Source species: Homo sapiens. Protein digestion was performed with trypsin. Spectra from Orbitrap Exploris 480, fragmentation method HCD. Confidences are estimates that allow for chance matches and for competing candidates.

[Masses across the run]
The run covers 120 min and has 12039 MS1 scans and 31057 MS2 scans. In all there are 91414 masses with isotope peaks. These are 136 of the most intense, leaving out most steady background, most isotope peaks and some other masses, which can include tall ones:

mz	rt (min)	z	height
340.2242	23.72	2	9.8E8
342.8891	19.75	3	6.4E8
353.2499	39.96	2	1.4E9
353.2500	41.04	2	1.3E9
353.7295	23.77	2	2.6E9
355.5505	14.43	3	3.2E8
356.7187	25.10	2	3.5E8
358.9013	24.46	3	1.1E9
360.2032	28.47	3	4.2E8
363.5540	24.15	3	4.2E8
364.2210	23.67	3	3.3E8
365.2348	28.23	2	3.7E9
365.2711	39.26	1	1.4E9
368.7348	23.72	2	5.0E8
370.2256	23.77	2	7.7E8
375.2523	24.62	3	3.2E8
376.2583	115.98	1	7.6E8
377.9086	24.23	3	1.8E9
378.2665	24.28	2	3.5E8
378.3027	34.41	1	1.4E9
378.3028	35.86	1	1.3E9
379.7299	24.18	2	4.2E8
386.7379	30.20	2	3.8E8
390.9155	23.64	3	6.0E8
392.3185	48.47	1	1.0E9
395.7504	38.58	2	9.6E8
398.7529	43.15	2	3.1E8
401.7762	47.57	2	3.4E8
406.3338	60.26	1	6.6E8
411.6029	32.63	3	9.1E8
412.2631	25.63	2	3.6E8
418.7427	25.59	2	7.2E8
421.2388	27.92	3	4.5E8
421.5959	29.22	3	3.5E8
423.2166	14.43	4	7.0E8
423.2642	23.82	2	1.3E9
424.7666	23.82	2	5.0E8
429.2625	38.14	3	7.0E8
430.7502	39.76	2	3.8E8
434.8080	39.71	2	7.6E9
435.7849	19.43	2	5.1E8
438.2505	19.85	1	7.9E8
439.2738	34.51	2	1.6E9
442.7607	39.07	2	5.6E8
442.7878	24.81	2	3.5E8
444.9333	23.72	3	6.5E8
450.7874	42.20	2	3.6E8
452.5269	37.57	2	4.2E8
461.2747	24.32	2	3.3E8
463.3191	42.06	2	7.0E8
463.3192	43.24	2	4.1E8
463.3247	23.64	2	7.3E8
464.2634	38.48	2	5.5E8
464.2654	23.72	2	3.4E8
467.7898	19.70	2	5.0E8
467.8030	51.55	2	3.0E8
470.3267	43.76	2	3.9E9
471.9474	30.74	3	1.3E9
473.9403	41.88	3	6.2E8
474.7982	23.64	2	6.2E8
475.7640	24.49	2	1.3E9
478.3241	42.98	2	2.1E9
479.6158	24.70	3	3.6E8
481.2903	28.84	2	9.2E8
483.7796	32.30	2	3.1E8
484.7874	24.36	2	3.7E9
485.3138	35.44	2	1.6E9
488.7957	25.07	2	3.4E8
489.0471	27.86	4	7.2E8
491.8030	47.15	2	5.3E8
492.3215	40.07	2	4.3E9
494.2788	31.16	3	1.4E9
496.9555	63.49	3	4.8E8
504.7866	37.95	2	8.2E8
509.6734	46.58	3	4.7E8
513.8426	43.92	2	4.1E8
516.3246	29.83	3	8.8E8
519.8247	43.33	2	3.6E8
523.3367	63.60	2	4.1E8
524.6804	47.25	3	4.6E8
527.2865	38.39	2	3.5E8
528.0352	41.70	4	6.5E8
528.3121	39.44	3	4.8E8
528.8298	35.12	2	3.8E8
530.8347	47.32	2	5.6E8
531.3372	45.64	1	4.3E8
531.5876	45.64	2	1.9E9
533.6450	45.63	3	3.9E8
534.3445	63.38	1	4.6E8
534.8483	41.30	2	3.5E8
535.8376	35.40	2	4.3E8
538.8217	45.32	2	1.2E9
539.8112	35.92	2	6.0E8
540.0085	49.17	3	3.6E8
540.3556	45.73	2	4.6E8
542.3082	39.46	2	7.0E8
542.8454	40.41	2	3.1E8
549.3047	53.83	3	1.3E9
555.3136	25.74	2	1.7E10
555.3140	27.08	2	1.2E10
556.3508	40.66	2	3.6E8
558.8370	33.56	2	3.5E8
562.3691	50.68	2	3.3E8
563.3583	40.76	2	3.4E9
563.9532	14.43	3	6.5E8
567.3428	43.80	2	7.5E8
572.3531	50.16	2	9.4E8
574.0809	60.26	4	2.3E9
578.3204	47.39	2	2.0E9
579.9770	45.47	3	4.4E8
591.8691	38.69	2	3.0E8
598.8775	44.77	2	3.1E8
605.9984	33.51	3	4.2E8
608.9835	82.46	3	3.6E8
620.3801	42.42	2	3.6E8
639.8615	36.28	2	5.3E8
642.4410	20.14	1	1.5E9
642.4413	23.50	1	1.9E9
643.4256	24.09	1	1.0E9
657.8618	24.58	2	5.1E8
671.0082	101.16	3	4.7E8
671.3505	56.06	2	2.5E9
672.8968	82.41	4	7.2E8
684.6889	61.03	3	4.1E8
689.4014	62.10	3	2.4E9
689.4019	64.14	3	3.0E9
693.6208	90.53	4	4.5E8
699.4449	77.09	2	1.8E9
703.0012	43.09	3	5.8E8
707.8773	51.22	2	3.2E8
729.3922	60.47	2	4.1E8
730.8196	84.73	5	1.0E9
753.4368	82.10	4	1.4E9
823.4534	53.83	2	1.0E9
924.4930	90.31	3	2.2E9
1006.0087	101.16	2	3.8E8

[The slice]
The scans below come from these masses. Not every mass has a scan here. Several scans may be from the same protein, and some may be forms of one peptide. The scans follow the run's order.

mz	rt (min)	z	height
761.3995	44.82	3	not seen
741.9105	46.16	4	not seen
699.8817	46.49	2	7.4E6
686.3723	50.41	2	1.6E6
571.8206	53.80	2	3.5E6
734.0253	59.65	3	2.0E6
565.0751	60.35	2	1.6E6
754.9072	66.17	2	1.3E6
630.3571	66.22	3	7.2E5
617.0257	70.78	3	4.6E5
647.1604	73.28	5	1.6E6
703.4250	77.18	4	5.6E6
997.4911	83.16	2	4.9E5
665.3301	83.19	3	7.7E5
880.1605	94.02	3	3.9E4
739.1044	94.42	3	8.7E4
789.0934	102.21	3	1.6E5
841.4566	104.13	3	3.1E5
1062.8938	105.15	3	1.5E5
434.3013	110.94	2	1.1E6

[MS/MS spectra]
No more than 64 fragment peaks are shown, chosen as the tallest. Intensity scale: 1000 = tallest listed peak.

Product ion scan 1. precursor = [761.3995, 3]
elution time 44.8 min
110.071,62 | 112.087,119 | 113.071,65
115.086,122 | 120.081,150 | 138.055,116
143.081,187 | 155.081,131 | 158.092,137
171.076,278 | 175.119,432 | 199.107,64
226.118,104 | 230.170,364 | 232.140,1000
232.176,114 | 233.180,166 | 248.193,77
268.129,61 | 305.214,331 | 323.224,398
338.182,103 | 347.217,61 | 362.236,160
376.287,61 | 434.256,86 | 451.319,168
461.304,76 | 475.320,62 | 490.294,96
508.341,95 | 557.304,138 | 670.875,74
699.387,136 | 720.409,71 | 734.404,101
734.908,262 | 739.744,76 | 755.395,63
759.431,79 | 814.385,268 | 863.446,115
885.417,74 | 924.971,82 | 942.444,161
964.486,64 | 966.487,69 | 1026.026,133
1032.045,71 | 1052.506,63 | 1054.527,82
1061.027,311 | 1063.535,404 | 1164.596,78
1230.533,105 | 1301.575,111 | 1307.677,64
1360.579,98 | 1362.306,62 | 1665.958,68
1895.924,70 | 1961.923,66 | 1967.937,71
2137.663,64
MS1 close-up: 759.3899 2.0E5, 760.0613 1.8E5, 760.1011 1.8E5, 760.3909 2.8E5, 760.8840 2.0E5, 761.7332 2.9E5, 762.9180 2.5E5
Best match: unknown

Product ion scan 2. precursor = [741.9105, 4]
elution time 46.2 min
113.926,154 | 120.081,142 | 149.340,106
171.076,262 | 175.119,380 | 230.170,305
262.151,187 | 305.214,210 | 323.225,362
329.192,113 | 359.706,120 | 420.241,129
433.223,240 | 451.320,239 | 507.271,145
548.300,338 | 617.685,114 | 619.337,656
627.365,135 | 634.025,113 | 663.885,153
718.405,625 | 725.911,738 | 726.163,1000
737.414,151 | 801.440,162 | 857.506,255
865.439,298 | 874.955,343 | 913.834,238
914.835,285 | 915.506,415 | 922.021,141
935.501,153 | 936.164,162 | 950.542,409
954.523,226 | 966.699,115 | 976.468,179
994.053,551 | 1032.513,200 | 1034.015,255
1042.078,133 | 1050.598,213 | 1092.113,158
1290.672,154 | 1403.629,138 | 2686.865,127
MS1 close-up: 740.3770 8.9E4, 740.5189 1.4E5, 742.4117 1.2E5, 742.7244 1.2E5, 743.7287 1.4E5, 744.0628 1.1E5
Best match: [TMTpro]-DQAVM[Oxidation]ISGESGAGK[TMTpro]TEATK[TMTpro]R (confidence 99%)
Source protein: Unconventional myosin-Ic (MYO1C, O00159)
Peak identities:
113.926,154 [unassigned] | 120.081,142 [unassigned] | 149.340,106 [unassigned]
171.076,262 [unassigned] | 175.119,380 [y1] | 230.170,305 [unassigned]
262.151,187 [unassigned] | 305.214,210 [tag ion] | 323.225,362 [unassigned]
329.192,113 [unassigned] | 359.706,120 [unassigned] | 420.241,129 [b1]
433.223,240 [unassigned] | 451.320,239 [unassigned] | 507.271,145 [unassigned]
548.300,338 [b2] | 617.685,114 [unassigned] | 619.337,656 [b3]
627.365,135 [unassigned] | 634.025,113 [y13+++] | 663.885,153 [unassigned]
718.405,625 [b4] | 725.911,738 [parent-CH4SO++++] | 726.163,1000 [parent-CH4SO++++ isotope]
737.414,151 [parent-H2O++++] | 801.440,162 [b5-CH4SO] | 857.506,255 [y11++]
865.439,298 [b5] | 874.955,343 [unassigned] | 913.834,238 [unassigned]
914.835,285 [unassigned] | 915.506,415 [unassigned] | 922.021,141 [y12++]
935.501,153 [unassigned] | 936.164,162 [unassigned] | 950.542,409 [y13++]
954.523,226 [unassigned] | 966.699,115 [unassigned] | 976.468,179 [unassigned]
994.053,551 [y14++] | 1032.513,200 [unassigned] | 1034.015,255 [unassigned]
1042.078,133 [y15-NH3++] | 1050.598,213 [y15++] | 1092.113,158 [unassigned]
1290.672,154 [unassigned] | 1403.629,138 [unassigned] | 2686.865,127 [unassigned]

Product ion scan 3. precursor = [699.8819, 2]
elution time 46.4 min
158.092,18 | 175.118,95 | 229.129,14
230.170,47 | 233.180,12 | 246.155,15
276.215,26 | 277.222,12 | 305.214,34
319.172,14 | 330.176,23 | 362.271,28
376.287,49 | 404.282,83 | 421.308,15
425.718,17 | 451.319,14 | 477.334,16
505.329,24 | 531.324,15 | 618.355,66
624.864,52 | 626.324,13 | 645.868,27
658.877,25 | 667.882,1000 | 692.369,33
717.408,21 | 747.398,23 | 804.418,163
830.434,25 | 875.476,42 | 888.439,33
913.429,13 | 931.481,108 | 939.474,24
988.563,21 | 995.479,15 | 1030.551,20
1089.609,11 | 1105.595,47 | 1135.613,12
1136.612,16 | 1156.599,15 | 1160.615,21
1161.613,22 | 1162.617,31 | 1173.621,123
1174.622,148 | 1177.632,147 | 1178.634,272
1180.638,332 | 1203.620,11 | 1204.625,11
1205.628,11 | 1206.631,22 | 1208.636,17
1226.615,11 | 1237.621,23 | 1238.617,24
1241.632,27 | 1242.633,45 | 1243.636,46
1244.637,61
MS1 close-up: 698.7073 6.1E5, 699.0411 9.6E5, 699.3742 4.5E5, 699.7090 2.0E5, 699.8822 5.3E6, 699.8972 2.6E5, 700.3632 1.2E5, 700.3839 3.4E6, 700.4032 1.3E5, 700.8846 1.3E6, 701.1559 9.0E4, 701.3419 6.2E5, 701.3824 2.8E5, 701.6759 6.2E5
Best match: [TMTpro]-VTM[Oxidation]ESALTAR (confidence 90%)
Source protein: Unconventional myosin-Ic (MYO1C, O00159)
Peak identities:
158.092,18 [y1-NH3] | 175.118,95 [y1] | 229.129,14 [y2-NH3]
230.170,47 [unassigned] | 233.180,12 [unassigned] | 246.155,15 [y2]
276.215,26 [unassigned] | 277.222,12 [unassigned] | 305.214,34 [tag ion]
319.172,14 [unassigned] | 330.176,23 [y3-NH3] | 362.271,28 [unassigned]
376.287,49 [a1] | 404.282,83 [b1] | 421.308,15 [unassigned]
425.718,17 [unassigned] | 451.319,14 [unassigned] | 477.334,16 [a2]
505.329,24 [b2] | 531.324,15 [y5] | 618.355,66 [y6]
624.864,52 [unassigned] | 626.324,13 [unassigned] | 645.868,27 [unassigned]
658.877,25 [unassigned] | 667.882,1000 [parent-CH4SO++] | 692.369,33 [unassigned]
717.408,21 [b4-CH4SO] | 747.398,23 [y7] | 804.418,163 [unassigned]
830.434,25 [y8-CH4SO] | 875.476,42 [b6-CH4SO] | 888.439,33 [unassigned]
913.429,13 [unassigned] | 931.481,108 [y9-CH4SO] | 939.474,24 [b6]
988.563,21 [b7-CH4SO] | 995.479,15 [y9] | 1030.551,20 [unassigned]
1089.609,11 [b8-CH4SO] | 1105.595,47 [unassigned] | 1135.613,12 [unassigned]
1136.612,16 [unassigned] | 1156.599,15 [unassigned] | 1160.615,21 [unassigned]
1161.613,22 [unassigned] | 1162.617,31 [unassigned] | 1173.621,123 [unassigned]
1174.622,148 [unassigned] | 1177.632,147 [unassigned] | 1178.634,272 [unassigned]
1180.638,332 [unassigned] | 1203.620,11 [unassigned] | 1204.625,11 [unassigned]
1205.628,11 [unassigned] | 1206.631,22 [b9-H2O] | 1208.636,17 [unassigned]
1226.615,11 [unassigned] | 1237.621,23 [unassigned] | 1238.617,24 [unassigned]
1241.632,27 [unassigned] | 1242.633,45 [unassigned] | 1243.636,46 [unassigned]
1244.637,61 [unassigned]

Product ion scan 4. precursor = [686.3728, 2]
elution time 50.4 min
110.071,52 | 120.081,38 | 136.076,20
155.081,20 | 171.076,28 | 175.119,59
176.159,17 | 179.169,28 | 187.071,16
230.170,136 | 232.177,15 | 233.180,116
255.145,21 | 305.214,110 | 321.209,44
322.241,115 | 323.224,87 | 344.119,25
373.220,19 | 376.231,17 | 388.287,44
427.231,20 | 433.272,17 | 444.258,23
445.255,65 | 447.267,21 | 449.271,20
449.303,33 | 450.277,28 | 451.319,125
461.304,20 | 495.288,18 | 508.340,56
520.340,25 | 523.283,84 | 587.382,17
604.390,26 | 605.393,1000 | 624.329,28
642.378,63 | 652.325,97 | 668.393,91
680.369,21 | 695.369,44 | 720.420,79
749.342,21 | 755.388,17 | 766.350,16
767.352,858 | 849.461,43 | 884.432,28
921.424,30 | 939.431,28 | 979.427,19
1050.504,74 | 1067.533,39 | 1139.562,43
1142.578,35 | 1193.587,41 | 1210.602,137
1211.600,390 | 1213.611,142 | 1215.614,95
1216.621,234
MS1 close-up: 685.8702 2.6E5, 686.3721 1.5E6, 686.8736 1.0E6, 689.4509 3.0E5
Best match: no peptide assigned

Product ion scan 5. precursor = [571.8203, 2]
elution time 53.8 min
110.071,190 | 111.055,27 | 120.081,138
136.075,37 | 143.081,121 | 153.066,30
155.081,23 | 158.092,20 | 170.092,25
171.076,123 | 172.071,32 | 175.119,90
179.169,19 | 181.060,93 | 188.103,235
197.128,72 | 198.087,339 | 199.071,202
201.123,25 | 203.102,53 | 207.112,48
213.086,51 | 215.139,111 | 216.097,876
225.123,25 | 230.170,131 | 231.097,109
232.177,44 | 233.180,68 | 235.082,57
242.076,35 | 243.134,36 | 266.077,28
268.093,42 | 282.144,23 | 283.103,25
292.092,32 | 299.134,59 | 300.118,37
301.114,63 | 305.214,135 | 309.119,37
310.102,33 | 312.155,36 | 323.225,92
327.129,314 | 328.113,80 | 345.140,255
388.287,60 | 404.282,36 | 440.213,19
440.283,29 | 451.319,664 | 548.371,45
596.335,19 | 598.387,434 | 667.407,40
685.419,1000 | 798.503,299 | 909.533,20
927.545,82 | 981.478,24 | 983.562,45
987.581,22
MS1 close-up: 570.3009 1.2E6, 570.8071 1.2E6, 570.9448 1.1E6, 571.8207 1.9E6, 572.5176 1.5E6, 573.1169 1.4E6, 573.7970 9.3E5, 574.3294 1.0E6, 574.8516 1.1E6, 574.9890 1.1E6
Best match: NTEISFK[TMTpro] (confidence 99%)
Source protein: Fatty acid-binding protein, heart (FABP3, P05413) (or a close relative)
Peak identities:
110.071,190 [unassigned] | 111.055,27 [unassigned] | 120.081,138 [imm. F]
136.075,37 [unassigned] | 143.081,121 [unassigned] | 153.066,30 [unassigned]
155.081,23 [unassigned] | 158.092,20 [unassigned] | 170.092,25 [unassigned]
171.076,123 [unassigned] | 172.071,32 [unassigned] | 175.119,90 [unassigned]
179.169,19 [unassigned] | 181.060,93 [unassigned] | 188.103,235 [a2]
197.128,72 [unassigned] | 198.087,339 [b2-H2O] | 199.071,202 [b2-NH3]
201.123,25 [internal IS] | 203.102,53 [internal TE-CO] | 207.112,48 [unassigned]
213.086,51 [internal TE-H2O] | 215.139,111 [internal EI-CO] | 216.097,876 [b2]
225.123,25 [internal EI-H2O] | 230.170,131 [unassigned] | 231.097,109 [internal TE]
232.177,44 [unassigned] | 233.180,68 [unassigned] | 235.082,57 [unassigned]
242.076,35 [unassigned] | 243.134,36 [internal EI] | 266.077,28 [unassigned]
268.093,42 [unassigned] | 282.144,23 [unassigned] | 283.103,25 [unassigned]
292.092,32 [unassigned] | 299.134,59 [unassigned] | 300.118,37 [unassigned]
301.114,63 [unassigned] | 305.214,135 [tag ion] | 309.119,37 [unassigned]
310.102,33 [unassigned] | 312.155,36 [unassigned] | 323.225,92 [unassigned]
327.129,314 [b3-H2O] | 328.113,80 [b3-NH3] | 345.140,255 [b3]
388.287,60 [unassigned] | 404.282,36 [unassigned] | 440.213,19 [b4-H2O]
440.283,29 [unassigned] | 451.319,664 [y1] | 548.371,45 [unassigned]
596.335,19 [unassigned] | 598.387,434 [y2] | 667.407,40 [y3-H2O]
685.419,1000 [y3] | 798.503,299 [y4] | 909.533,20 [y5-H2O]
927.545,82 [y5] | 981.478,24 [unassigned] | 983.562,45 [unassigned]
987.581,22 [unassigned]

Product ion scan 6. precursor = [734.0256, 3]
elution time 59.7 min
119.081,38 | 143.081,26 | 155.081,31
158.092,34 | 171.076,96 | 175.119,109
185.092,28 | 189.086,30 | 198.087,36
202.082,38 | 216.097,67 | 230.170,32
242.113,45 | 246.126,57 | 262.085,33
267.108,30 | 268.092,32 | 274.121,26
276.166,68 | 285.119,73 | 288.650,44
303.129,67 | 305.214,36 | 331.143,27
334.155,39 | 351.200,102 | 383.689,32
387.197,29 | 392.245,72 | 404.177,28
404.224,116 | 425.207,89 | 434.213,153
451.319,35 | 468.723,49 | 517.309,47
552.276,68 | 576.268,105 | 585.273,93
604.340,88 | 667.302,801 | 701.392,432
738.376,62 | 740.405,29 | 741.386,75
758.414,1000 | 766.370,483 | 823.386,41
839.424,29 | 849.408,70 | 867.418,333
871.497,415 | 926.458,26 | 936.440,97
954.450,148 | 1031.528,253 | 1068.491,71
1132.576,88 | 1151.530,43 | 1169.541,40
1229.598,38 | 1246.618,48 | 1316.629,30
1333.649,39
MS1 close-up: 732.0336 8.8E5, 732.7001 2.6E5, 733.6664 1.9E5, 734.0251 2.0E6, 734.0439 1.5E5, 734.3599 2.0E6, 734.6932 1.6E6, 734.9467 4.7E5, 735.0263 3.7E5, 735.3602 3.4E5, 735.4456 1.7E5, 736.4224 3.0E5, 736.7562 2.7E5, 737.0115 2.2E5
Best match: [TMTpro]-SC[Carbamidomethyl]DVTSNTC[Carbamidomethyl]LGPSIQTR (confidence 99%)
Source protein: Thrombospondin-2 (THBS2, P35442)
Peak identities:
119.081,38 [unassigned] | 143.081,26 [unassigned] | 155.081,31 [internal GP]
158.092,34 [y1-NH3] | 171.076,96 [internal TS-H2O] | 175.119,109 [y1]
185.092,28 [internal PS] | 189.086,30 [internal TS] | 198.087,36 [internal NT-H2O]
202.082,38 [internal SN] | 216.097,67 [internal NT] | 230.170,32 [unassigned]
242.113,45 [internal GPS] | 246.126,57 [internal C[Carbamidomethyl]L-CO] | 262.085,33 [internal TC[Carbamidomethyl]]
267.108,30 [unassigned] | 268.092,32 [unassigned] | 274.121,26 [internal C[Carbamidomethyl]L]
276.166,68 [y2] | 285.119,73 [internal TSN-H2O] | 288.650,44 [unassigned]
303.129,67 [internal TSN] | 305.214,36 [tag ion] | 331.143,27 [internal C[Carbamidomethyl]LG]
334.155,39 [unassigned] | 351.200,102 [y6++] | 383.689,32 [unassigned]
387.197,29 [y3-NH3] | 392.245,72 [b1] | 404.177,28 [internal TSNT]
404.224,116 [y3] | 425.207,89 [unassigned] | 434.213,153 [unassigned]
451.319,35 [unassigned] | 468.723,49 [unassigned] | 517.309,47 [y4]
552.276,68 [b2] | 576.268,105 [unassigned] | 585.273,93 [unassigned]
604.340,88 [y5] | 667.302,801 [b3] | 701.392,432 [y6]
738.376,62 [a4] | 740.405,29 [y7-H2O] | 741.386,75 [y7-NH3]
758.414,1000 [y7] | 766.370,483 [b4] | 823.386,41 [unassigned]
839.424,29 [a5] | 849.408,70 [b5-H2O] | 867.418,333 [b5]
871.497,415 [y8] | 926.458,26 [a6] | 936.440,97 [b6-H2O]
954.450,148 [b6] | 1031.528,253 [y9] | 1068.491,71 [b7]
1132.576,88 [y10] | 1151.530,43 [b8-H2O] | 1169.541,40 [b8]
1229.598,38 [y11-NH3] | 1246.618,48 [y11] | 1316.629,30 [y12-NH3]
1333.649,39 [y12]

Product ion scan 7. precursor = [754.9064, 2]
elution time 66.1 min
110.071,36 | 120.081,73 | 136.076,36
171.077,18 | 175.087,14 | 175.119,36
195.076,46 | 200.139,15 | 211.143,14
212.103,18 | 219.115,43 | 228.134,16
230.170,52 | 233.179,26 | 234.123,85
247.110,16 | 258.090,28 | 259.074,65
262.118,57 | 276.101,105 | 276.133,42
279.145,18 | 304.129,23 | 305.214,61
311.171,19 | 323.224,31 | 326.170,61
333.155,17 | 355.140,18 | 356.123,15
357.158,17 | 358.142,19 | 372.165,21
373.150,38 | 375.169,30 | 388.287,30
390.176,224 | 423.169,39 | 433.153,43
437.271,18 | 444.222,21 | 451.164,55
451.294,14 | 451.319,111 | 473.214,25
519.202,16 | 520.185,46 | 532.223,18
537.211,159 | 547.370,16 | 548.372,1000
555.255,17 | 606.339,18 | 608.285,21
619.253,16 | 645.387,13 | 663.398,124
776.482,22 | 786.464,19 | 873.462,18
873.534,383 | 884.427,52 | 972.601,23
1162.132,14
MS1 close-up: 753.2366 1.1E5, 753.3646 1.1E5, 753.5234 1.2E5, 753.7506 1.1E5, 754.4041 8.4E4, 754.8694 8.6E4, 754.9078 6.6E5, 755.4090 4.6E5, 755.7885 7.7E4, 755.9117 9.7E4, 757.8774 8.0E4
Best match: NFQM[Oxidation]VPLDPK[TMTpro] (confidence 99%)
Source protein: Thrombospondin-2 (THBS2, P35442)
Peak identities:
110.071,36 [unassigned] | 120.081,73 [imm. F] | 136.076,36 [unassigned]
171.077,18 [unassigned] | 175.087,14 [unassigned] | 175.119,36 [unassigned]
195.076,46 [unassigned] | 200.139,15 [unassigned] | 211.143,14 [internal PL]
212.103,18 [unassigned] | 219.115,43 [internal M[Oxidation]V-CO] | 228.134,16 [unassigned]
230.170,52 [unassigned] | 233.179,26 [unassigned] | 234.123,85 [a2]
247.110,16 [internal M[Oxidation]V] | 258.090,28 [unassigned] | 259.074,65 [unassigned]
262.118,57 [b2] | 276.101,105 [internal QM[Oxidation]] | 276.133,42 [internal FQ]
279.145,18 [unassigned] | 304.129,23 [unassigned] | 305.214,61 [tag ion]
311.171,19 [unassigned] | 323.224,31 [unassigned] | 326.170,61 [internal PLD]
333.155,17 [unassigned] | 355.140,18 [unassigned] | 356.123,15 [unassigned]
357.158,17 [unassigned] | 358.142,19 [unassigned] | 372.165,21 [b3-H2O]
373.150,38 [b3-NH3] | 375.169,30 [internal QM[Oxidation]V] | 388.287,30 [unassigned]
390.176,224 [b3] | 423.169,39 [internal FQM[Oxidation]] | 433.153,43 [unassigned]
437.271,18 [y5++] | 444.222,21 [unassigned] | 451.164,55 [unassigned]
451.294,14 [unassigned] | 451.319,111 [y1] | 473.214,25 [b4-CH4SO]
519.202,16 [b4-H2O] | 520.185,46 [b4-NH3] | 532.223,18 [unassigned]
537.211,159 [b4] | 547.370,16 [unassigned] | 548.372,1000 [y2]
555.255,17 [unassigned] | 606.339,18 [unassigned] | 608.285,21 [unassigned]
619.253,16 [b5-NH3] | 645.387,13 [y3-H2O] | 663.398,124 [y3]
776.482,22 [y4] | 786.464,19 [unassigned] | 873.462,18 [unassigned]
873.534,383 [y5] | 884.427,52 [unassigned] | 972.601,23 [y6]
1162.132,14 [unassigned]

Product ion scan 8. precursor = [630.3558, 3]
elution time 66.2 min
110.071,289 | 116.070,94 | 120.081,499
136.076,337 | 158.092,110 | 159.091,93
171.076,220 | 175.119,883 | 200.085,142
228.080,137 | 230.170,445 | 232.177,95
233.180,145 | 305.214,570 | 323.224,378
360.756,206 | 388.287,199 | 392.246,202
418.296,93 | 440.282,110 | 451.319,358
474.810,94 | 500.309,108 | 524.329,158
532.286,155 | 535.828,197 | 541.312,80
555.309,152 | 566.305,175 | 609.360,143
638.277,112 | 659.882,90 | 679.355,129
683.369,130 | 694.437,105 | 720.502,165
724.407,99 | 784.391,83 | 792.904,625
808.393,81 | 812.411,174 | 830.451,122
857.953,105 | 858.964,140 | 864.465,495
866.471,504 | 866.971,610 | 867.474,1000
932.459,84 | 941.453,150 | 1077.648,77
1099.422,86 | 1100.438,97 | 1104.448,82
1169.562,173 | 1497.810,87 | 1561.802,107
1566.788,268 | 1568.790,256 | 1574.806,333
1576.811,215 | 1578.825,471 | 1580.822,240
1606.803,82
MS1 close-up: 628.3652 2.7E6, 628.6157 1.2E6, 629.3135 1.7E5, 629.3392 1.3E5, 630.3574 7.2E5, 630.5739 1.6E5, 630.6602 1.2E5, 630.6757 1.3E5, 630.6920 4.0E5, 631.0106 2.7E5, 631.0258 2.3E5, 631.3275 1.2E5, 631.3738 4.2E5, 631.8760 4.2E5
Best match: [TMTpro]-SYQEELDK[TMTpro]LR (confidence 99%)
Source protein: FK506-binding protein 15 (FKBP15, Q5T1M5)
Peak identities:
110.071,289 [unassigned] | 116.070,94 [unassigned] | 120.081,499 [unassigned]
136.076,337 [imm. Y] | 158.092,110 [y1-NH3] | 159.091,93 [unassigned]
171.076,220 [unassigned] | 175.119,883 [y1] | 200.085,142 [unassigned]
228.080,137 [unassigned] | 230.170,445 [unassigned] | 232.177,95 [unassigned]
233.180,145 [unassigned] | 305.214,570 [tag ion] | 323.224,378 [unassigned]
360.756,206 [y3++] | 388.287,199 [unassigned] | 392.246,202 [b1]
418.296,93 [unassigned] | 440.282,110 [unassigned] | 451.319,358 [unassigned]
474.810,94 [y5++] | 500.309,108 [unassigned] | 524.329,158 [unassigned]
532.286,155 [unassigned] | 535.828,197 [unassigned] | 541.312,80 [unassigned]
555.309,152 [b2] | 566.305,175 [unassigned] | 609.360,143 [unassigned]
638.277,112 [unassigned] | 659.882,90 [unassigned] | 679.355,129 [unassigned]
683.369,130 [b3] | 694.437,105 [unassigned] | 720.502,165 [y3]
724.407,99 [unassigned] | 784.391,83 [unassigned] | 792.904,625 [unassigned]
808.393,81 [unassigned] | 812.411,174 [b4] | 830.451,122 [unassigned]
857.953,105 [unassigned] | 858.964,140 [unassigned] | 864.465,495 [unassigned]
866.471,504 [unassigned] | 866.971,610 [unassigned] | 867.474,1000 [unassigned]
932.459,84 [unassigned] | 941.453,150 [b5] | 1077.648,77 [y6]
1099.422,86 [unassigned] | 1100.438,97 [unassigned] | 1104.448,82 [unassigned]
1169.562,173 [b7] | 1497.810,87 [y9] | 1561.802,107 [unassigned]
1566.788,268 [unassigned] | 1568.790,256 [unassigned] | 1574.806,333 [unassigned]
1576.811,215 [unassigned] | 1578.825,471 [unassigned] | 1580.822,240 [unassigned]
1606.803,82 [unassigned]

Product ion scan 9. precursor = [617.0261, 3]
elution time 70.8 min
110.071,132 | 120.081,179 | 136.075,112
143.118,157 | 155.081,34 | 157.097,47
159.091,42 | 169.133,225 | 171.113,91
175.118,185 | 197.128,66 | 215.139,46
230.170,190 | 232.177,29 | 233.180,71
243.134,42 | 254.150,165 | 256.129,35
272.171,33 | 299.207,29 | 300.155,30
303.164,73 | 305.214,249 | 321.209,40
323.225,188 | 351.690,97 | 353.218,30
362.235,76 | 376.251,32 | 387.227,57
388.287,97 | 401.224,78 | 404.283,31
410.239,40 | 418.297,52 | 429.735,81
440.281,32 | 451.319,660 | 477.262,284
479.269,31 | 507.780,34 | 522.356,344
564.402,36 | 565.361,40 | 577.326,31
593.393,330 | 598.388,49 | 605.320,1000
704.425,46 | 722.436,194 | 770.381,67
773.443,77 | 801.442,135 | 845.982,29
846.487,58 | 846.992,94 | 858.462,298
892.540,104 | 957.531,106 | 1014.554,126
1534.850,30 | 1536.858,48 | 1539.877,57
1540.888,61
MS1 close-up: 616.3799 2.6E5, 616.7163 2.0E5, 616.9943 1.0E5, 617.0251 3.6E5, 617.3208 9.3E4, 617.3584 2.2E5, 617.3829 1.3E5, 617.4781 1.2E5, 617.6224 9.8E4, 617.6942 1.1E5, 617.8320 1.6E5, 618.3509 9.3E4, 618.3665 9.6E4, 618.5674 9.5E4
Best match: [TMTpro]-GN[Deamidated]QPVGVGLEAAK[TMTpro] (confidence 98%)
Source protein: Thrombospondin-2 (THBS2, P35442)
Peak identities:
110.071,132 [unassigned] | 120.081,179 [unassigned] | 136.075,112 [unassigned]
143.118,157 [internal GL-CO] | 155.081,34 [unassigned] | 157.097,47 [internal VG]
159.091,42 [unassigned] | 169.133,225 [internal PV-CO] | 171.113,91 [internal GL]
175.118,185 [unassigned] | 197.128,66 [internal PV] | 215.139,46 [internal LE-CO]
230.170,190 [unassigned] | 232.177,29 [unassigned] | 233.180,71 [unassigned]
243.134,42 [internal LE] | 254.150,165 [internal PVG] | 256.129,35 [unassigned]
272.171,33 [unassigned] | 299.207,29 [unassigned] | 300.155,30 [internal GLE]
303.164,73 [unassigned] | 305.214,249 [tag ion] | 321.209,40 [unassigned]
323.225,188 [unassigned] | 351.690,97 [unassigned] | 353.218,30 [internal PVGV]
362.235,76 [b1] | 376.251,32 [unassigned] | 387.227,57 [unassigned]
388.287,97 [unassigned] | 401.224,78 [unassigned] | 404.283,31 [unassigned]
410.239,40 [internal PVGVG] | 418.297,52 [unassigned] | 429.735,81 [unassigned]
440.281,32 [unassigned] | 451.319,660 [y1] | 477.262,284 [b2]
479.269,31 [unassigned] | 507.780,34 [unassigned] | 522.356,344 [y2]
564.402,36 [unassigned] | 565.361,40 [unassigned] | 577.326,31 [a3]
593.393,330 [y3] | 598.388,49 [unassigned] | 605.320,1000 [b3]
704.425,46 [y4-H2O] | 722.436,194 [y4] | 770.381,67 [unassigned]
773.443,77 [a5] | 801.442,135 [b5] | 845.982,29 [unassigned]
846.487,58 [unassigned] | 846.992,94 [unassigned] | 858.462,298 [b6]
892.540,104 [y6] | 957.531,106 [b7] | 1014.554,126 [b8]
1534.850,30 [unassigned] | 1536.858,48 [unassigned] | 1539.877,57 [unassigned]
1540.888,61 [unassigned]

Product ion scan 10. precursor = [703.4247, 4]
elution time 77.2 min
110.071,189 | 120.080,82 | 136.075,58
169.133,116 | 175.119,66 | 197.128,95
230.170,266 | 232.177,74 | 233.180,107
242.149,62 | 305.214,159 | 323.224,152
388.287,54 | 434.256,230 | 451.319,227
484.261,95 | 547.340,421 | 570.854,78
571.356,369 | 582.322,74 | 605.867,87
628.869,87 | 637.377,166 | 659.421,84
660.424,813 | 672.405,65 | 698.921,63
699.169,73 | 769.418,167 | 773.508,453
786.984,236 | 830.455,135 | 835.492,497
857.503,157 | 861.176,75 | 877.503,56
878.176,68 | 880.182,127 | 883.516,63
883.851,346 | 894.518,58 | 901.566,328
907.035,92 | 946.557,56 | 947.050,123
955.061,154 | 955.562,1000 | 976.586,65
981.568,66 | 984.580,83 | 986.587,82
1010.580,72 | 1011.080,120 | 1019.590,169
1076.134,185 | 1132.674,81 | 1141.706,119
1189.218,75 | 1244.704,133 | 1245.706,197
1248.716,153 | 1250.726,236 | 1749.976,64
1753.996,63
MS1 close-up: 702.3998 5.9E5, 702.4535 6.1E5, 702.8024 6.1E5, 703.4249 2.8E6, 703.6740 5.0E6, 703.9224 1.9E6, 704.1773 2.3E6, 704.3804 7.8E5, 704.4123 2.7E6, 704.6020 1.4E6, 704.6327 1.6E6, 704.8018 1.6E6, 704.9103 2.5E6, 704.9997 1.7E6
Best match: [TMTpro]-ELLLQPVTISRN[Deamidated]EK[TMTpro]EK[TMTpro] (confidence 99%)
Source protein: Actin-related protein 2/3 complex subunit 4 (ARPC4, P59998)
Peak identities:
110.071,189 [unassigned] | 120.080,82 [unassigned] | 136.075,58 [unassigned]
169.133,116 [internal PV-CO] | 175.119,66 [unassigned] | 197.128,95 [internal PV]
230.170,266 [unassigned] | 232.177,74 [unassigned] | 233.180,107 [unassigned]
242.149,62 [internal LQ] | 305.214,159 [tag ion] | 323.224,152 [unassigned]
388.287,54 [unassigned] | 434.256,230 [b1] | 451.319,227 [y1]
484.261,95 [unassigned] | 547.340,421 [b2] | 570.854,78 [unassigned]
571.356,369 [y4++] | 582.322,74 [unassigned] | 605.867,87 [unassigned]
628.869,87 [y5++] | 637.377,166 [y11+++] | 659.421,84 [unassigned]
660.424,813 [b3] | 672.405,65 [unassigned] | 698.921,63 [parent-H2O++++]
699.169,73 [parent-NH3++++] | 769.418,167 [unassigned] | 773.508,453 [b4]
786.984,236 [unassigned] | 830.455,135 [unassigned] | 835.492,497 [b12++]
857.503,157 [y9++] | 861.176,75 [unassigned] | 877.503,56 [unassigned]
878.176,68 [unassigned] | 880.182,127 [unassigned] | 883.516,63 [unassigned]
883.851,346 [unassigned] | 894.518,58 [unassigned] | 901.566,328 [b5]
907.035,92 [y10++] | 946.557,56 [y11-H2O++] | 947.050,123 [y11-NH3++]
955.061,154 [unassigned] | 955.562,1000 [y11++] | 976.586,65 [unassigned]
981.568,66 [unassigned] | 984.580,83 [unassigned] | 986.587,82 [unassigned]
1010.580,72 [y12-H2O++] | 1011.080,120 [y12-NH3++] | 1019.590,169 [y12++]
1076.134,185 [y13++] | 1132.674,81 [y14++] | 1141.706,119 [y4]
1189.218,75 [y15++] | 1244.704,133 [unassigned] | 1245.706,197 [unassigned]
1248.716,153 [unassigned] | 1250.726,236 [unassigned] | 1749.976,64 [unassigned]
1753.996,63 [unassigned]

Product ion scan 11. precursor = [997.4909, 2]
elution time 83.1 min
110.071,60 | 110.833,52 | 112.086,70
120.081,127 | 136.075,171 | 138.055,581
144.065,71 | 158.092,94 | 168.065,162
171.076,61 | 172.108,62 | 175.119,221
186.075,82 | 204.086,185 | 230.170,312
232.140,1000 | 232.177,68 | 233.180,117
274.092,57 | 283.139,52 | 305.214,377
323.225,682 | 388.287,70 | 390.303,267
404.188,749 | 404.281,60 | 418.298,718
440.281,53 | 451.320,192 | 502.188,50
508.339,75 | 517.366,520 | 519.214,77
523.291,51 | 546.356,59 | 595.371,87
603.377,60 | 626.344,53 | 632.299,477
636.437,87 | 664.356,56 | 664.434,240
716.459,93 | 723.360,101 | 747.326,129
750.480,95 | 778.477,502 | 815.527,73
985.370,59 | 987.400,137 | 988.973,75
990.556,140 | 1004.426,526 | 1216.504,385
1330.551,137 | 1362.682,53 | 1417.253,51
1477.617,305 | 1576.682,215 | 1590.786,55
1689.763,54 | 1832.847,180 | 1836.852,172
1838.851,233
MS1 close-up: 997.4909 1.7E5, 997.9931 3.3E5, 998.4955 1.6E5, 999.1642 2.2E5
Best match: [TMTpro]-LVFNPDQEDLDGDGR (confidence 99%)
Source protein: Thrombospondin-2 (THBS2, P35442)
Peak identities:
110.071,60 [unassigned] | 110.833,52 [unassigned] | 112.086,70 [imm. R-NH3]
120.081,127 [imm. F] | 136.075,171 [unassigned] | 138.055,581 [unassigned]
144.065,71 [unassigned] | 158.092,94 [y1-NH3] | 168.065,162 [unassigned]
171.076,61 [unassigned] | 172.108,62 [unassigned] | 175.119,221 [y1]
186.075,82 [unassigned] | 204.086,185 [unassigned] | 230.170,312 [unassigned]
232.140,1000 [y2] | 232.177,68 [unassigned] | 233.180,117 [unassigned]
274.092,57 [unassigned] | 283.139,52 [unassigned] | 305.214,377 [tag ion]
323.225,682 [unassigned] | 388.287,70 [unassigned] | 390.303,267 [a1]
404.188,749 [y4] | 404.281,60 [unassigned] | 418.298,718 [b1]
440.281,53 [unassigned] | 451.320,192 [unassigned] | 502.188,50 [y5-NH3]
508.339,75 [unassigned] | 517.366,520 [b2] | 519.214,77 [y5]
523.291,51 [unassigned] | 546.356,59 [unassigned] | 595.371,87 [unassigned]
603.377,60 [unassigned] | 626.344,53 [unassigned] | 632.299,477 [y6]
636.437,87 [a3] | 664.356,56 [unassigned] | 664.434,240 [b3]
716.459,93 [unassigned] | 723.360,101 [unassigned] | 747.326,129 [y7]
750.480,95 [a4] | 778.477,502 [b4] | 815.527,73 [unassigned]
985.370,59 [unassigned] | 987.400,137 [y9-NH3] | 988.973,75 [parent-NH3++]
990.556,140 [b6] | 1004.426,526 [y9] | 1216.504,385 [y11]
1330.551,137 [y12] | 1362.682,53 [b9] | 1417.253,51 [unassigned]
1477.617,305 [y13] | 1576.682,215 [y14] | 1590.786,55 [b11]
1689.763,54 [unassigned] | 1832.847,180 [unassigned] | 1836.852,172 [unassigned]
1838.851,233 [unassigned]

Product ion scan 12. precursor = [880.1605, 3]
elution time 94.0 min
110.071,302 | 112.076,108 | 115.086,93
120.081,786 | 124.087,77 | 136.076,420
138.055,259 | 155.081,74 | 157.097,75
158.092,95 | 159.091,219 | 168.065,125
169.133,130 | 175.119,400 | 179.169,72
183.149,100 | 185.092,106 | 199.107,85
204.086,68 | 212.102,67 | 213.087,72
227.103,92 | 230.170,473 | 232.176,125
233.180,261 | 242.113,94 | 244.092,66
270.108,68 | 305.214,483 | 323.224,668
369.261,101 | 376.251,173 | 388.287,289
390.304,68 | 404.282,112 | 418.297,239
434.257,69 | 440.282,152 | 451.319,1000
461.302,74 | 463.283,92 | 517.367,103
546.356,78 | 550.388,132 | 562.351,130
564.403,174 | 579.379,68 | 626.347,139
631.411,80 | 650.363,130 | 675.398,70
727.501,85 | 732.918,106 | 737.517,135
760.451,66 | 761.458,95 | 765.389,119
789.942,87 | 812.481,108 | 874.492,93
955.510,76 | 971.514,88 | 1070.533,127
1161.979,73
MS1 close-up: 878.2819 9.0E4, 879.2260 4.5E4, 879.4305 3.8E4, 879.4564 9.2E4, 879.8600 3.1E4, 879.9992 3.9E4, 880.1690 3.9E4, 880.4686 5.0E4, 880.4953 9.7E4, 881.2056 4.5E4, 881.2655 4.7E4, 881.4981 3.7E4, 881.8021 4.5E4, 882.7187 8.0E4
Best match: [TMTpro]-K[TMTpro]PELWSDNFTDFVK[TMTpro] (confidence 99%)
Source protein: Serine/threonine-protein kinase 4 (STK4, Q13043)
Peak identities:
110.071,302 [unassigned] | 112.076,108 [unassigned] | 115.086,93 [unassigned]
120.081,786 [imm. F] | 124.087,77 [unassigned] | 136.076,420 [unassigned]
138.055,259 [unassigned] | 155.081,74 [unassigned] | 157.097,75 [unassigned]
158.092,95 [unassigned] | 159.091,219 [imm. W] | 168.065,125 [unassigned]
169.133,130 [unassigned] | 175.119,400 [unassigned] | 179.169,72 [unassigned]
183.149,100 [unassigned] | 185.092,106 [unassigned] | 199.107,85 [unassigned]
204.086,68 [unassigned] | 212.102,67 [unassigned] | 213.087,72 [unassigned]
227.103,92 [unassigned] | 230.170,473 [unassigned] | 232.176,125 [unassigned]
233.180,261 [unassigned] | 242.113,94 [unassigned] | 244.092,66 [unassigned]
270.108,68 [unassigned] | 305.214,483 [tag ion] | 323.224,668 [unassigned]
369.261,101 [b1++] | 376.251,173 [unassigned] | 388.287,289 [unassigned]
390.304,68 [unassigned] | 404.282,112 [unassigned] | 418.297,239 [unassigned]
434.257,69 [unassigned] | 440.282,152 [unassigned] | 451.319,1000 [y1]
461.302,74 [unassigned] | 463.283,92 [unassigned] | 517.367,103 [unassigned]
546.356,78 [unassigned] | 550.388,132 [y2] | 562.351,130 [unassigned]
564.403,174 [unassigned] | 579.379,68 [unassigned] | 626.347,139 [unassigned]
631.411,80 [unassigned] | 650.363,130 [unassigned] | 675.398,70 [unassigned]
727.501,85 [unassigned] | 732.918,106 [b7++] | 737.517,135 [b1]
760.451,66 [unassigned] | 761.458,95 [unassigned] | 765.389,119 [unassigned]
789.942,87 [b8++] | 812.481,108 [y4] | 874.492,93 [parent-NH3+++]
955.510,76 [unassigned] | 971.514,88 [b11++] | 1070.533,127 [unassigned]
1161.979,73 [unassigned]

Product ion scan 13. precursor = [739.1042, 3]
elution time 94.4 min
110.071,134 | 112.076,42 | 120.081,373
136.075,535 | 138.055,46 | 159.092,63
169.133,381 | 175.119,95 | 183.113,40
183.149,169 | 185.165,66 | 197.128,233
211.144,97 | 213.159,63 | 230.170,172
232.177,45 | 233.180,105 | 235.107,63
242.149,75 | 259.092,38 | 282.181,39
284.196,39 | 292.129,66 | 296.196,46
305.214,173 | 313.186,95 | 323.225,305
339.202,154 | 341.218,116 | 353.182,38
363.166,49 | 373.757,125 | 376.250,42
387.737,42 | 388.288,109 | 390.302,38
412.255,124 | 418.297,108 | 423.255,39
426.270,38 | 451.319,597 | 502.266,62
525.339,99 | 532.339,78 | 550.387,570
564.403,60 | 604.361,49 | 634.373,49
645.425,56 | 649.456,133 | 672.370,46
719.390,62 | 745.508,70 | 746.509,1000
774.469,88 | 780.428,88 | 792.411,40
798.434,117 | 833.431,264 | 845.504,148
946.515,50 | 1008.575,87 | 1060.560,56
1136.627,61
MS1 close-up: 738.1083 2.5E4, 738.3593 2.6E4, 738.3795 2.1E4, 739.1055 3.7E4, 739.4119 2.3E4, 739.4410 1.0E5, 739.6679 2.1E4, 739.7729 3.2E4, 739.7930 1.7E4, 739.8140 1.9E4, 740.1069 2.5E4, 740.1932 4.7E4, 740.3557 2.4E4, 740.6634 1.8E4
Best match: VLQALGSEPIQYAVPVVK[TMTpro] (confidence 99%)
Source protein: Unconventional myosin-Ic (MYO1C, O00159)
Peak identities:
110.071,134 [unassigned] | 112.076,42 [unassigned] | 120.081,373 [unassigned]
136.075,535 [imm. Y] | 138.055,46 [unassigned] | 159.092,63 [unassigned]
169.133,381 [internal VP-CO] | 175.119,95 [unassigned] | 183.113,40 [unassigned]
183.149,169 [internal PI-CO] | 185.165,66 [a2] | 197.128,233 [internal VP]
211.144,97 [internal PI] | 213.159,63 [b2] | 230.170,172 [unassigned]
232.177,45 [unassigned] | 233.180,105 [unassigned] | 235.107,63 [internal YA]
242.149,75 [internal LQ] | 259.092,38 [unassigned] | 282.181,39 [unassigned]
284.196,39 [unassigned] | 292.129,66 [internal QY] | 296.196,46 [internal VPV]
305.214,173 [tag ion] | 313.186,95 [internal LQA] | 323.225,305 [unassigned]
339.202,154 [internal PIQ] | 341.218,116 [b3] | 353.182,38 [unassigned]
363.166,49 [internal QYA] | 373.757,125 [y4++] | 376.250,42 [unassigned]
387.737,42 [unassigned] | 388.288,109 [unassigned] | 390.302,38 [unassigned]
412.255,124 [b4] | 418.297,108 [unassigned] | 423.255,39 [unassigned]
426.270,38 [internal LQAL] | 451.319,597 [y1] | 502.266,62 [internal PIQY]
525.339,99 [b5] | 532.339,78 [unassigned] | 550.387,570 [y2]
564.403,60 [unassigned] | 604.361,49 [unassigned] | 634.373,49 [unassigned]
645.425,56 [unassigned] | 649.456,133 [y3] | 672.370,46 [internal PIQYAV]
719.390,62 [unassigned] | 745.508,70 [unassigned] | 746.509,1000 [y4]
774.469,88 [unassigned] | 780.428,88 [b8-H2O] | 792.411,40 [unassigned]
798.434,117 [b8] | 833.431,264 [unassigned] | 845.504,148 [unassigned]
946.515,50 [unassigned] | 1008.575,87 [b10] | 1060.560,56 [unassigned]
1136.627,61 [b11]

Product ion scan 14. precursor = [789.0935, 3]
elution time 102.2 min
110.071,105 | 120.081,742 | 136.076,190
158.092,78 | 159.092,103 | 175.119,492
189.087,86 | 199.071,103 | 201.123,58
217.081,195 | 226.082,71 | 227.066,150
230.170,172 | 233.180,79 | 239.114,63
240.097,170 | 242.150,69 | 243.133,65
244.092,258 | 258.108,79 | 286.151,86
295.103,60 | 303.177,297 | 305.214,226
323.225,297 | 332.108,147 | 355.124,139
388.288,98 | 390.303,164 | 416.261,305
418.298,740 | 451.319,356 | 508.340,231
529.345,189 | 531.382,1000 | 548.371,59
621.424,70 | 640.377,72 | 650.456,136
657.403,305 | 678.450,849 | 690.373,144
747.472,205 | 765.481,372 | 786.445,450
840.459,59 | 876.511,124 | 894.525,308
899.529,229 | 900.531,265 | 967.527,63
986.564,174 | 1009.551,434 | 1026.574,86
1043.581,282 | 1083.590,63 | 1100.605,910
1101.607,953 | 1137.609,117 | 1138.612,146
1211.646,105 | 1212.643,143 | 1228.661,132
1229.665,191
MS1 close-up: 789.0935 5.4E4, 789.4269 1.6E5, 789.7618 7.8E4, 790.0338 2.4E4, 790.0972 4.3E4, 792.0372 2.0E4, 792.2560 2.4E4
Best match: [TMTpro]-LLFSEDQQGGSLEQLLQR (confidence 99%)
Source protein: SUN domain-containing protein 1 (SUN1, O94901)
Peak identities:
110.071,105 [unassigned] | 120.081,742 [imm. F] | 136.076,190 [unassigned]
158.092,78 [y1-NH3] | 159.092,103 [unassigned] | 175.119,492 [y1]
189.087,86 [internal SE-CO] | 199.071,103 [internal SE-H2O] | 201.123,58 [internal SL]
217.081,195 [internal SE] | 226.082,71 [unassigned] | 227.066,150 [unassigned]
230.170,172 [unassigned] | 233.180,79 [unassigned] | 239.114,63 [unassigned]
240.097,170 [internal EQ-H2O] | 242.150,69 [internal QL] | 243.133,65 [internal LE]
244.092,258 [internal DQ] | 258.108,79 [internal EQ] | 286.151,86 [y2-NH3]
295.103,60 [unassigned] | 303.177,297 [y2] | 305.214,226 [tag ion]
323.225,297 [unassigned] | 332.108,147 [internal SED] | 355.124,139 [unassigned]
388.288,98 [unassigned] | 390.303,164 [a1] | 416.261,305 [y3]
418.298,740 [b1] | 451.319,356 [unassigned] | 508.340,231 [unassigned]
529.345,189 [y4] | 531.382,1000 [b2] | 548.371,59 [unassigned]
621.424,70 [unassigned] | 640.377,72 [y5-NH3] | 650.456,136 [a3]
657.403,305 [y5] | 678.450,849 [b3] | 690.373,144 [unassigned]
747.472,205 [b4-H2O] | 765.481,372 [b4] | 786.445,450 [y6]
840.459,59 [unassigned] | 876.511,124 [b5-H2O] | 894.525,308 [b5]
899.529,229 [y7] | 900.531,265 [unassigned] | 967.527,63 [unassigned]
986.564,174 [y8] | 1009.551,434 [b6] | 1026.574,86 [unassigned]
1043.581,282 [y9] | 1083.590,63 [unassigned] | 1100.605,910 [y10]
1101.607,953 [y10 isotope] | 1137.609,117 [b7] | 1138.612,146 [b7 isotope]
1211.646,105 [y11-NH3] | 1212.643,143 [y11-NH3 isotope] | 1228.661,132 [y11]
1229.665,191 [y11 isotope]

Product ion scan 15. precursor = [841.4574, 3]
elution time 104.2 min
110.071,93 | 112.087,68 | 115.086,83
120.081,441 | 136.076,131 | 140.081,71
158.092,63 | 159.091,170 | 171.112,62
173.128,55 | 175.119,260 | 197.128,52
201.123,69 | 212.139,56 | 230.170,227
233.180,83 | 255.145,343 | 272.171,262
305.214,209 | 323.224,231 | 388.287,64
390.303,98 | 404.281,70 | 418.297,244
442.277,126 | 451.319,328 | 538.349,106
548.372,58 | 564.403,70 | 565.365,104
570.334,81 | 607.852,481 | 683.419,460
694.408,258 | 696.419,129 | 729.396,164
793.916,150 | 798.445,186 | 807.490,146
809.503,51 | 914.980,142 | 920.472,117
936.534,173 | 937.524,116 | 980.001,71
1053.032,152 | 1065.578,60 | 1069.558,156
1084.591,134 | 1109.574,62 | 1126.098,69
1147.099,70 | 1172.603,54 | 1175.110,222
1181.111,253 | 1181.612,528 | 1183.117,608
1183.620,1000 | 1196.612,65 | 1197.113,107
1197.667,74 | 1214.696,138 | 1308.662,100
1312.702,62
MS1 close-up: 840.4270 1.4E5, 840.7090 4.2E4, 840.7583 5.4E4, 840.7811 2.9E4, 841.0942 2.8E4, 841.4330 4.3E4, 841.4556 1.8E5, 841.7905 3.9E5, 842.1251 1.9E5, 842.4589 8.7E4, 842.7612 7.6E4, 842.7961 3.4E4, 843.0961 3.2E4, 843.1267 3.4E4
Best match: [TMTpro]-LFELEEQDLFRDIQGLPR (confidence 99%)
Source protein: EH domain-containing protein 2 (EHD2, Q9NZN4)
Peak identities:
110.071,93 [unassigned] | 112.087,68 [imm. R-NH3] | 115.086,83 [unassigned]
120.081,441 [imm. F] | 136.076,131 [unassigned] | 140.081,71 [unassigned]
158.092,63 [y1-NH3] | 159.091,170 [unassigned] | 171.112,62 [internal GL]
173.128,55 [unassigned] | 175.119,260 [y1] | 197.128,52 [unassigned]
201.123,69 [unassigned] | 212.139,56 [unassigned] | 230.170,227 [unassigned]
233.180,83 [unassigned] | 255.145,343 [y2-NH3] | 272.171,262 [y2]
305.214,209 [tag ion] | 323.224,231 [unassigned] | 388.287,64 [unassigned]
390.303,98 [a1] | 404.281,70 [unassigned] | 418.297,244 [b1]
442.277,126 [y4] | 451.319,328 [unassigned] | 538.349,106 [unassigned]
548.372,58 [unassigned] | 564.403,70 [unassigned] | 565.365,104 [b2]
570.334,81 [y5] | 607.852,481 [y10++] | 683.419,460 [y6]
694.408,258 [b3] | 696.419,129 [unassigned] | 729.396,164 [y12++]
793.916,150 [y13++] | 798.445,186 [y7] | 807.490,146 [b4]
809.503,51 [unassigned] | 914.980,142 [y15++] | 920.472,117 [b12++]
936.534,173 [b5] | 937.524,116 [y8-NH3] | 980.001,71 [unassigned]
1053.032,152 [y17++] | 1065.578,60 [b6] | 1069.558,156 [b15++]
1084.591,134 [y9-NH3] | 1109.574,62 [unassigned] | 1126.098,69 [b16++]
1147.099,70 [unassigned] | 1172.603,54 [unassigned] | 1175.110,222 [unassigned]
1181.111,253 [unassigned] | 1181.612,528 [unassigned] | 1183.117,608 [unassigned]
1183.620,1000 [unassigned] | 1196.612,65 [unassigned] | 1197.113,107 [unassigned]
1197.667,74 [y10-NH3] | 1214.696,138 [y10] | 1308.662,100 [b8]
1312.702,62 [y11-NH3]

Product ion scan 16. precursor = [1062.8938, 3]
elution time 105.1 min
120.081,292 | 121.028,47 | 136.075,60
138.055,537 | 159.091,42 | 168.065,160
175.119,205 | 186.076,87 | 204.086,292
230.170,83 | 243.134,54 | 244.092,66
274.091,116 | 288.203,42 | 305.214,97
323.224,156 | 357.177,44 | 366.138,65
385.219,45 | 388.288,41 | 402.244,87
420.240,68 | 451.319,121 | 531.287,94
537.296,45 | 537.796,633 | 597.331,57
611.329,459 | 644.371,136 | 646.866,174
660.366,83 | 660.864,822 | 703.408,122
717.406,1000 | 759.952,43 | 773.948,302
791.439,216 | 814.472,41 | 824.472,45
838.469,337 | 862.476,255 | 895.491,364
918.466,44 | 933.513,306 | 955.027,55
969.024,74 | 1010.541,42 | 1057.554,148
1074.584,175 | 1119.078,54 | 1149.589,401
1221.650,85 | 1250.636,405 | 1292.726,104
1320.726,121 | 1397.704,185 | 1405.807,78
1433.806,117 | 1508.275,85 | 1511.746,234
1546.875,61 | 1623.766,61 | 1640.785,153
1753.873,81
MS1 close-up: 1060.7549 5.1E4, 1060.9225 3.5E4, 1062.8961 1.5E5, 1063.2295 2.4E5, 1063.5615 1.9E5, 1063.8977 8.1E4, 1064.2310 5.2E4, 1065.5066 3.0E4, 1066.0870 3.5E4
Best match: [TMTpro]-DRVGVQDFVLLENFTSEAAFIENLR (confidence 99%)
Source protein: Unconventional myosin-Ic (MYO1C, O00159)
Peak identities:
120.081,292 [imm. F] | 121.028,47 [unassigned] | 136.075,60 [unassigned]
138.055,537 [unassigned] | 159.091,42 [unassigned] | 168.065,160 [unassigned]
175.119,205 [y1] | 186.076,87 [unassigned] | 204.086,292 [unassigned]
230.170,83 [unassigned] | 243.134,54 [internal LE] | 244.092,66 [internal QD]
274.091,116 [unassigned] | 288.203,42 [y2] | 305.214,97 [tag ion]
323.224,156 [unassigned] | 357.177,44 [internal LEN] | 366.138,65 [unassigned]
385.219,45 [y3-NH3] | 388.288,41 [unassigned] | 402.244,87 [y3]
420.240,68 [b1] | 451.319,121 [unassigned] | 531.287,94 [y4]
537.296,45 [unassigned] | 537.796,633 [b7++] | 597.331,57 [unassigned]
611.329,459 [b8++] | 644.371,136 [y5] | 646.866,174 [unassigned]
660.366,83 [unassigned] | 660.864,822 [b9++] | 703.408,122 [unassigned]
717.406,1000 [b10++] | 759.952,43 [unassigned] | 773.948,302 [b11++]
791.439,216 [y6] | 814.472,41 [b5-NH3] | 824.472,45 [unassigned]
838.469,337 [b12++] | 862.476,255 [y7] | 895.491,364 [b13++]
918.466,44 [unassigned] | 933.513,306 [y8] | 955.027,55 [unassigned]
969.024,74 [b14++] | 1010.541,42 [b15-H2O++] | 1057.554,148 [b7-NH3]
1074.584,175 [b7] | 1119.078,54 [b17-NH3++] | 1149.589,401 [y10]
1221.650,85 [b8] | 1250.636,405 [y11] | 1292.726,104 [a9]
1320.726,121 [b9] | 1397.704,185 [y12] | 1405.807,78 [a10]
1433.806,117 [b10] | 1508.275,85 [unassigned] | 1511.746,234 [y13]
1546.875,61 [b11] | 1623.766,61 [y14-NH3] | 1640.785,153 [y14]
1753.873,81 [y15]

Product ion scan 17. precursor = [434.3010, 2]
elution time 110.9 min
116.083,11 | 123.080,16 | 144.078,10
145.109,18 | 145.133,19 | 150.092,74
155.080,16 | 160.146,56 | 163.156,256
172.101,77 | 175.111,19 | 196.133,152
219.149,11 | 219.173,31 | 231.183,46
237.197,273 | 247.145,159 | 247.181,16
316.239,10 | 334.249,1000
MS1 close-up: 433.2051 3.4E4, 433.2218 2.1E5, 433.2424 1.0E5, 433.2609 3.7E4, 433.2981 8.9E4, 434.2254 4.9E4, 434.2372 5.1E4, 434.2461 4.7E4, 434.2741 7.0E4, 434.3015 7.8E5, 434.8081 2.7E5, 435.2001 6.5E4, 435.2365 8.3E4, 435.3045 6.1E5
Best match: unidentified

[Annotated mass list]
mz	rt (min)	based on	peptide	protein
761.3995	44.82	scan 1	no label	-
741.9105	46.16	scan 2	[TMTpro]-DQAVM[Oxidation]ISGESGAGK[TMTpro]TEATK[TMTpro]R	MYO1C
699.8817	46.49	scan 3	[TMTpro]-VTM[Oxidation]ESALTAR	MYO1C
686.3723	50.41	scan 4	no label	-
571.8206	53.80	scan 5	NTEISFK[TMTpro]	FABP3 (or a close relative)
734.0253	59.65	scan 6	[TMTpro]-SC[Carbamidomethyl]DVTSNTC[Carbamidomethyl]LGPSIQTR	THBS2
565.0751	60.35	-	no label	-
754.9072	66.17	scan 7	NFQM[Oxidation]VPLDPK[TMTpro]	THBS2
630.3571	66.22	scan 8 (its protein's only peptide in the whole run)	[TMTpro]-SYQEELDK[TMTpro]LR	FKBP15 (rests on one peptide)
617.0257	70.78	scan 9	[TMTpro]-GN[Deamidated]QPVGVGLEAAK[TMTpro]	THBS2
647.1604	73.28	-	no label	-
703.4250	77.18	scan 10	[TMTpro]-ELLLQPVTISRN[Deamidated]EK[TMTpro]EK[TMTpro]	ARPC4
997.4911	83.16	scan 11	[TMTpro]-LVFNPDQEDLDGDGR	THBS2
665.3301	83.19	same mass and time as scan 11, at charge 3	[TMTpro]-LVFNPDQEDLDGDGR	THBS2
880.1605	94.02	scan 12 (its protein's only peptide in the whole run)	[TMTpro]-K[TMTpro]PELWSDNFTDFVK[TMTpro]	STK4 (rests on one peptide)
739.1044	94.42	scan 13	VLQALGSEPIQYAVPVVK[TMTpro]	MYO1C
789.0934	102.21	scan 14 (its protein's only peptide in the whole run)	[TMTpro]-LLFSEDQQGGSLEQLLQR	SUN1 (rests on one peptide)
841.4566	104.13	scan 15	[TMTpro]-LFELEEQDLFRDIQGLPR	EHD2
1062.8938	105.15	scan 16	[TMTpro]-DRVGVQDFVLLENFTSEAAFIENLR	MYO1C
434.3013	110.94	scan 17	no label	-

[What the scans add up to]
- Scans 2, 3, 13 and 16: 4 peptides of Unconventional myosin-Ic (MYO1C, O00159). These scans cover residues 34-68, 133-152 and 910-927 of its 1063 residues.
- Scans 6, 7, 9 and 11: 4 peptides of Thrombospondin-2 (THBS2, P35442). These scans cover residues 407-423, 628-640, 914-928 and 961-970 of its 1172 residues.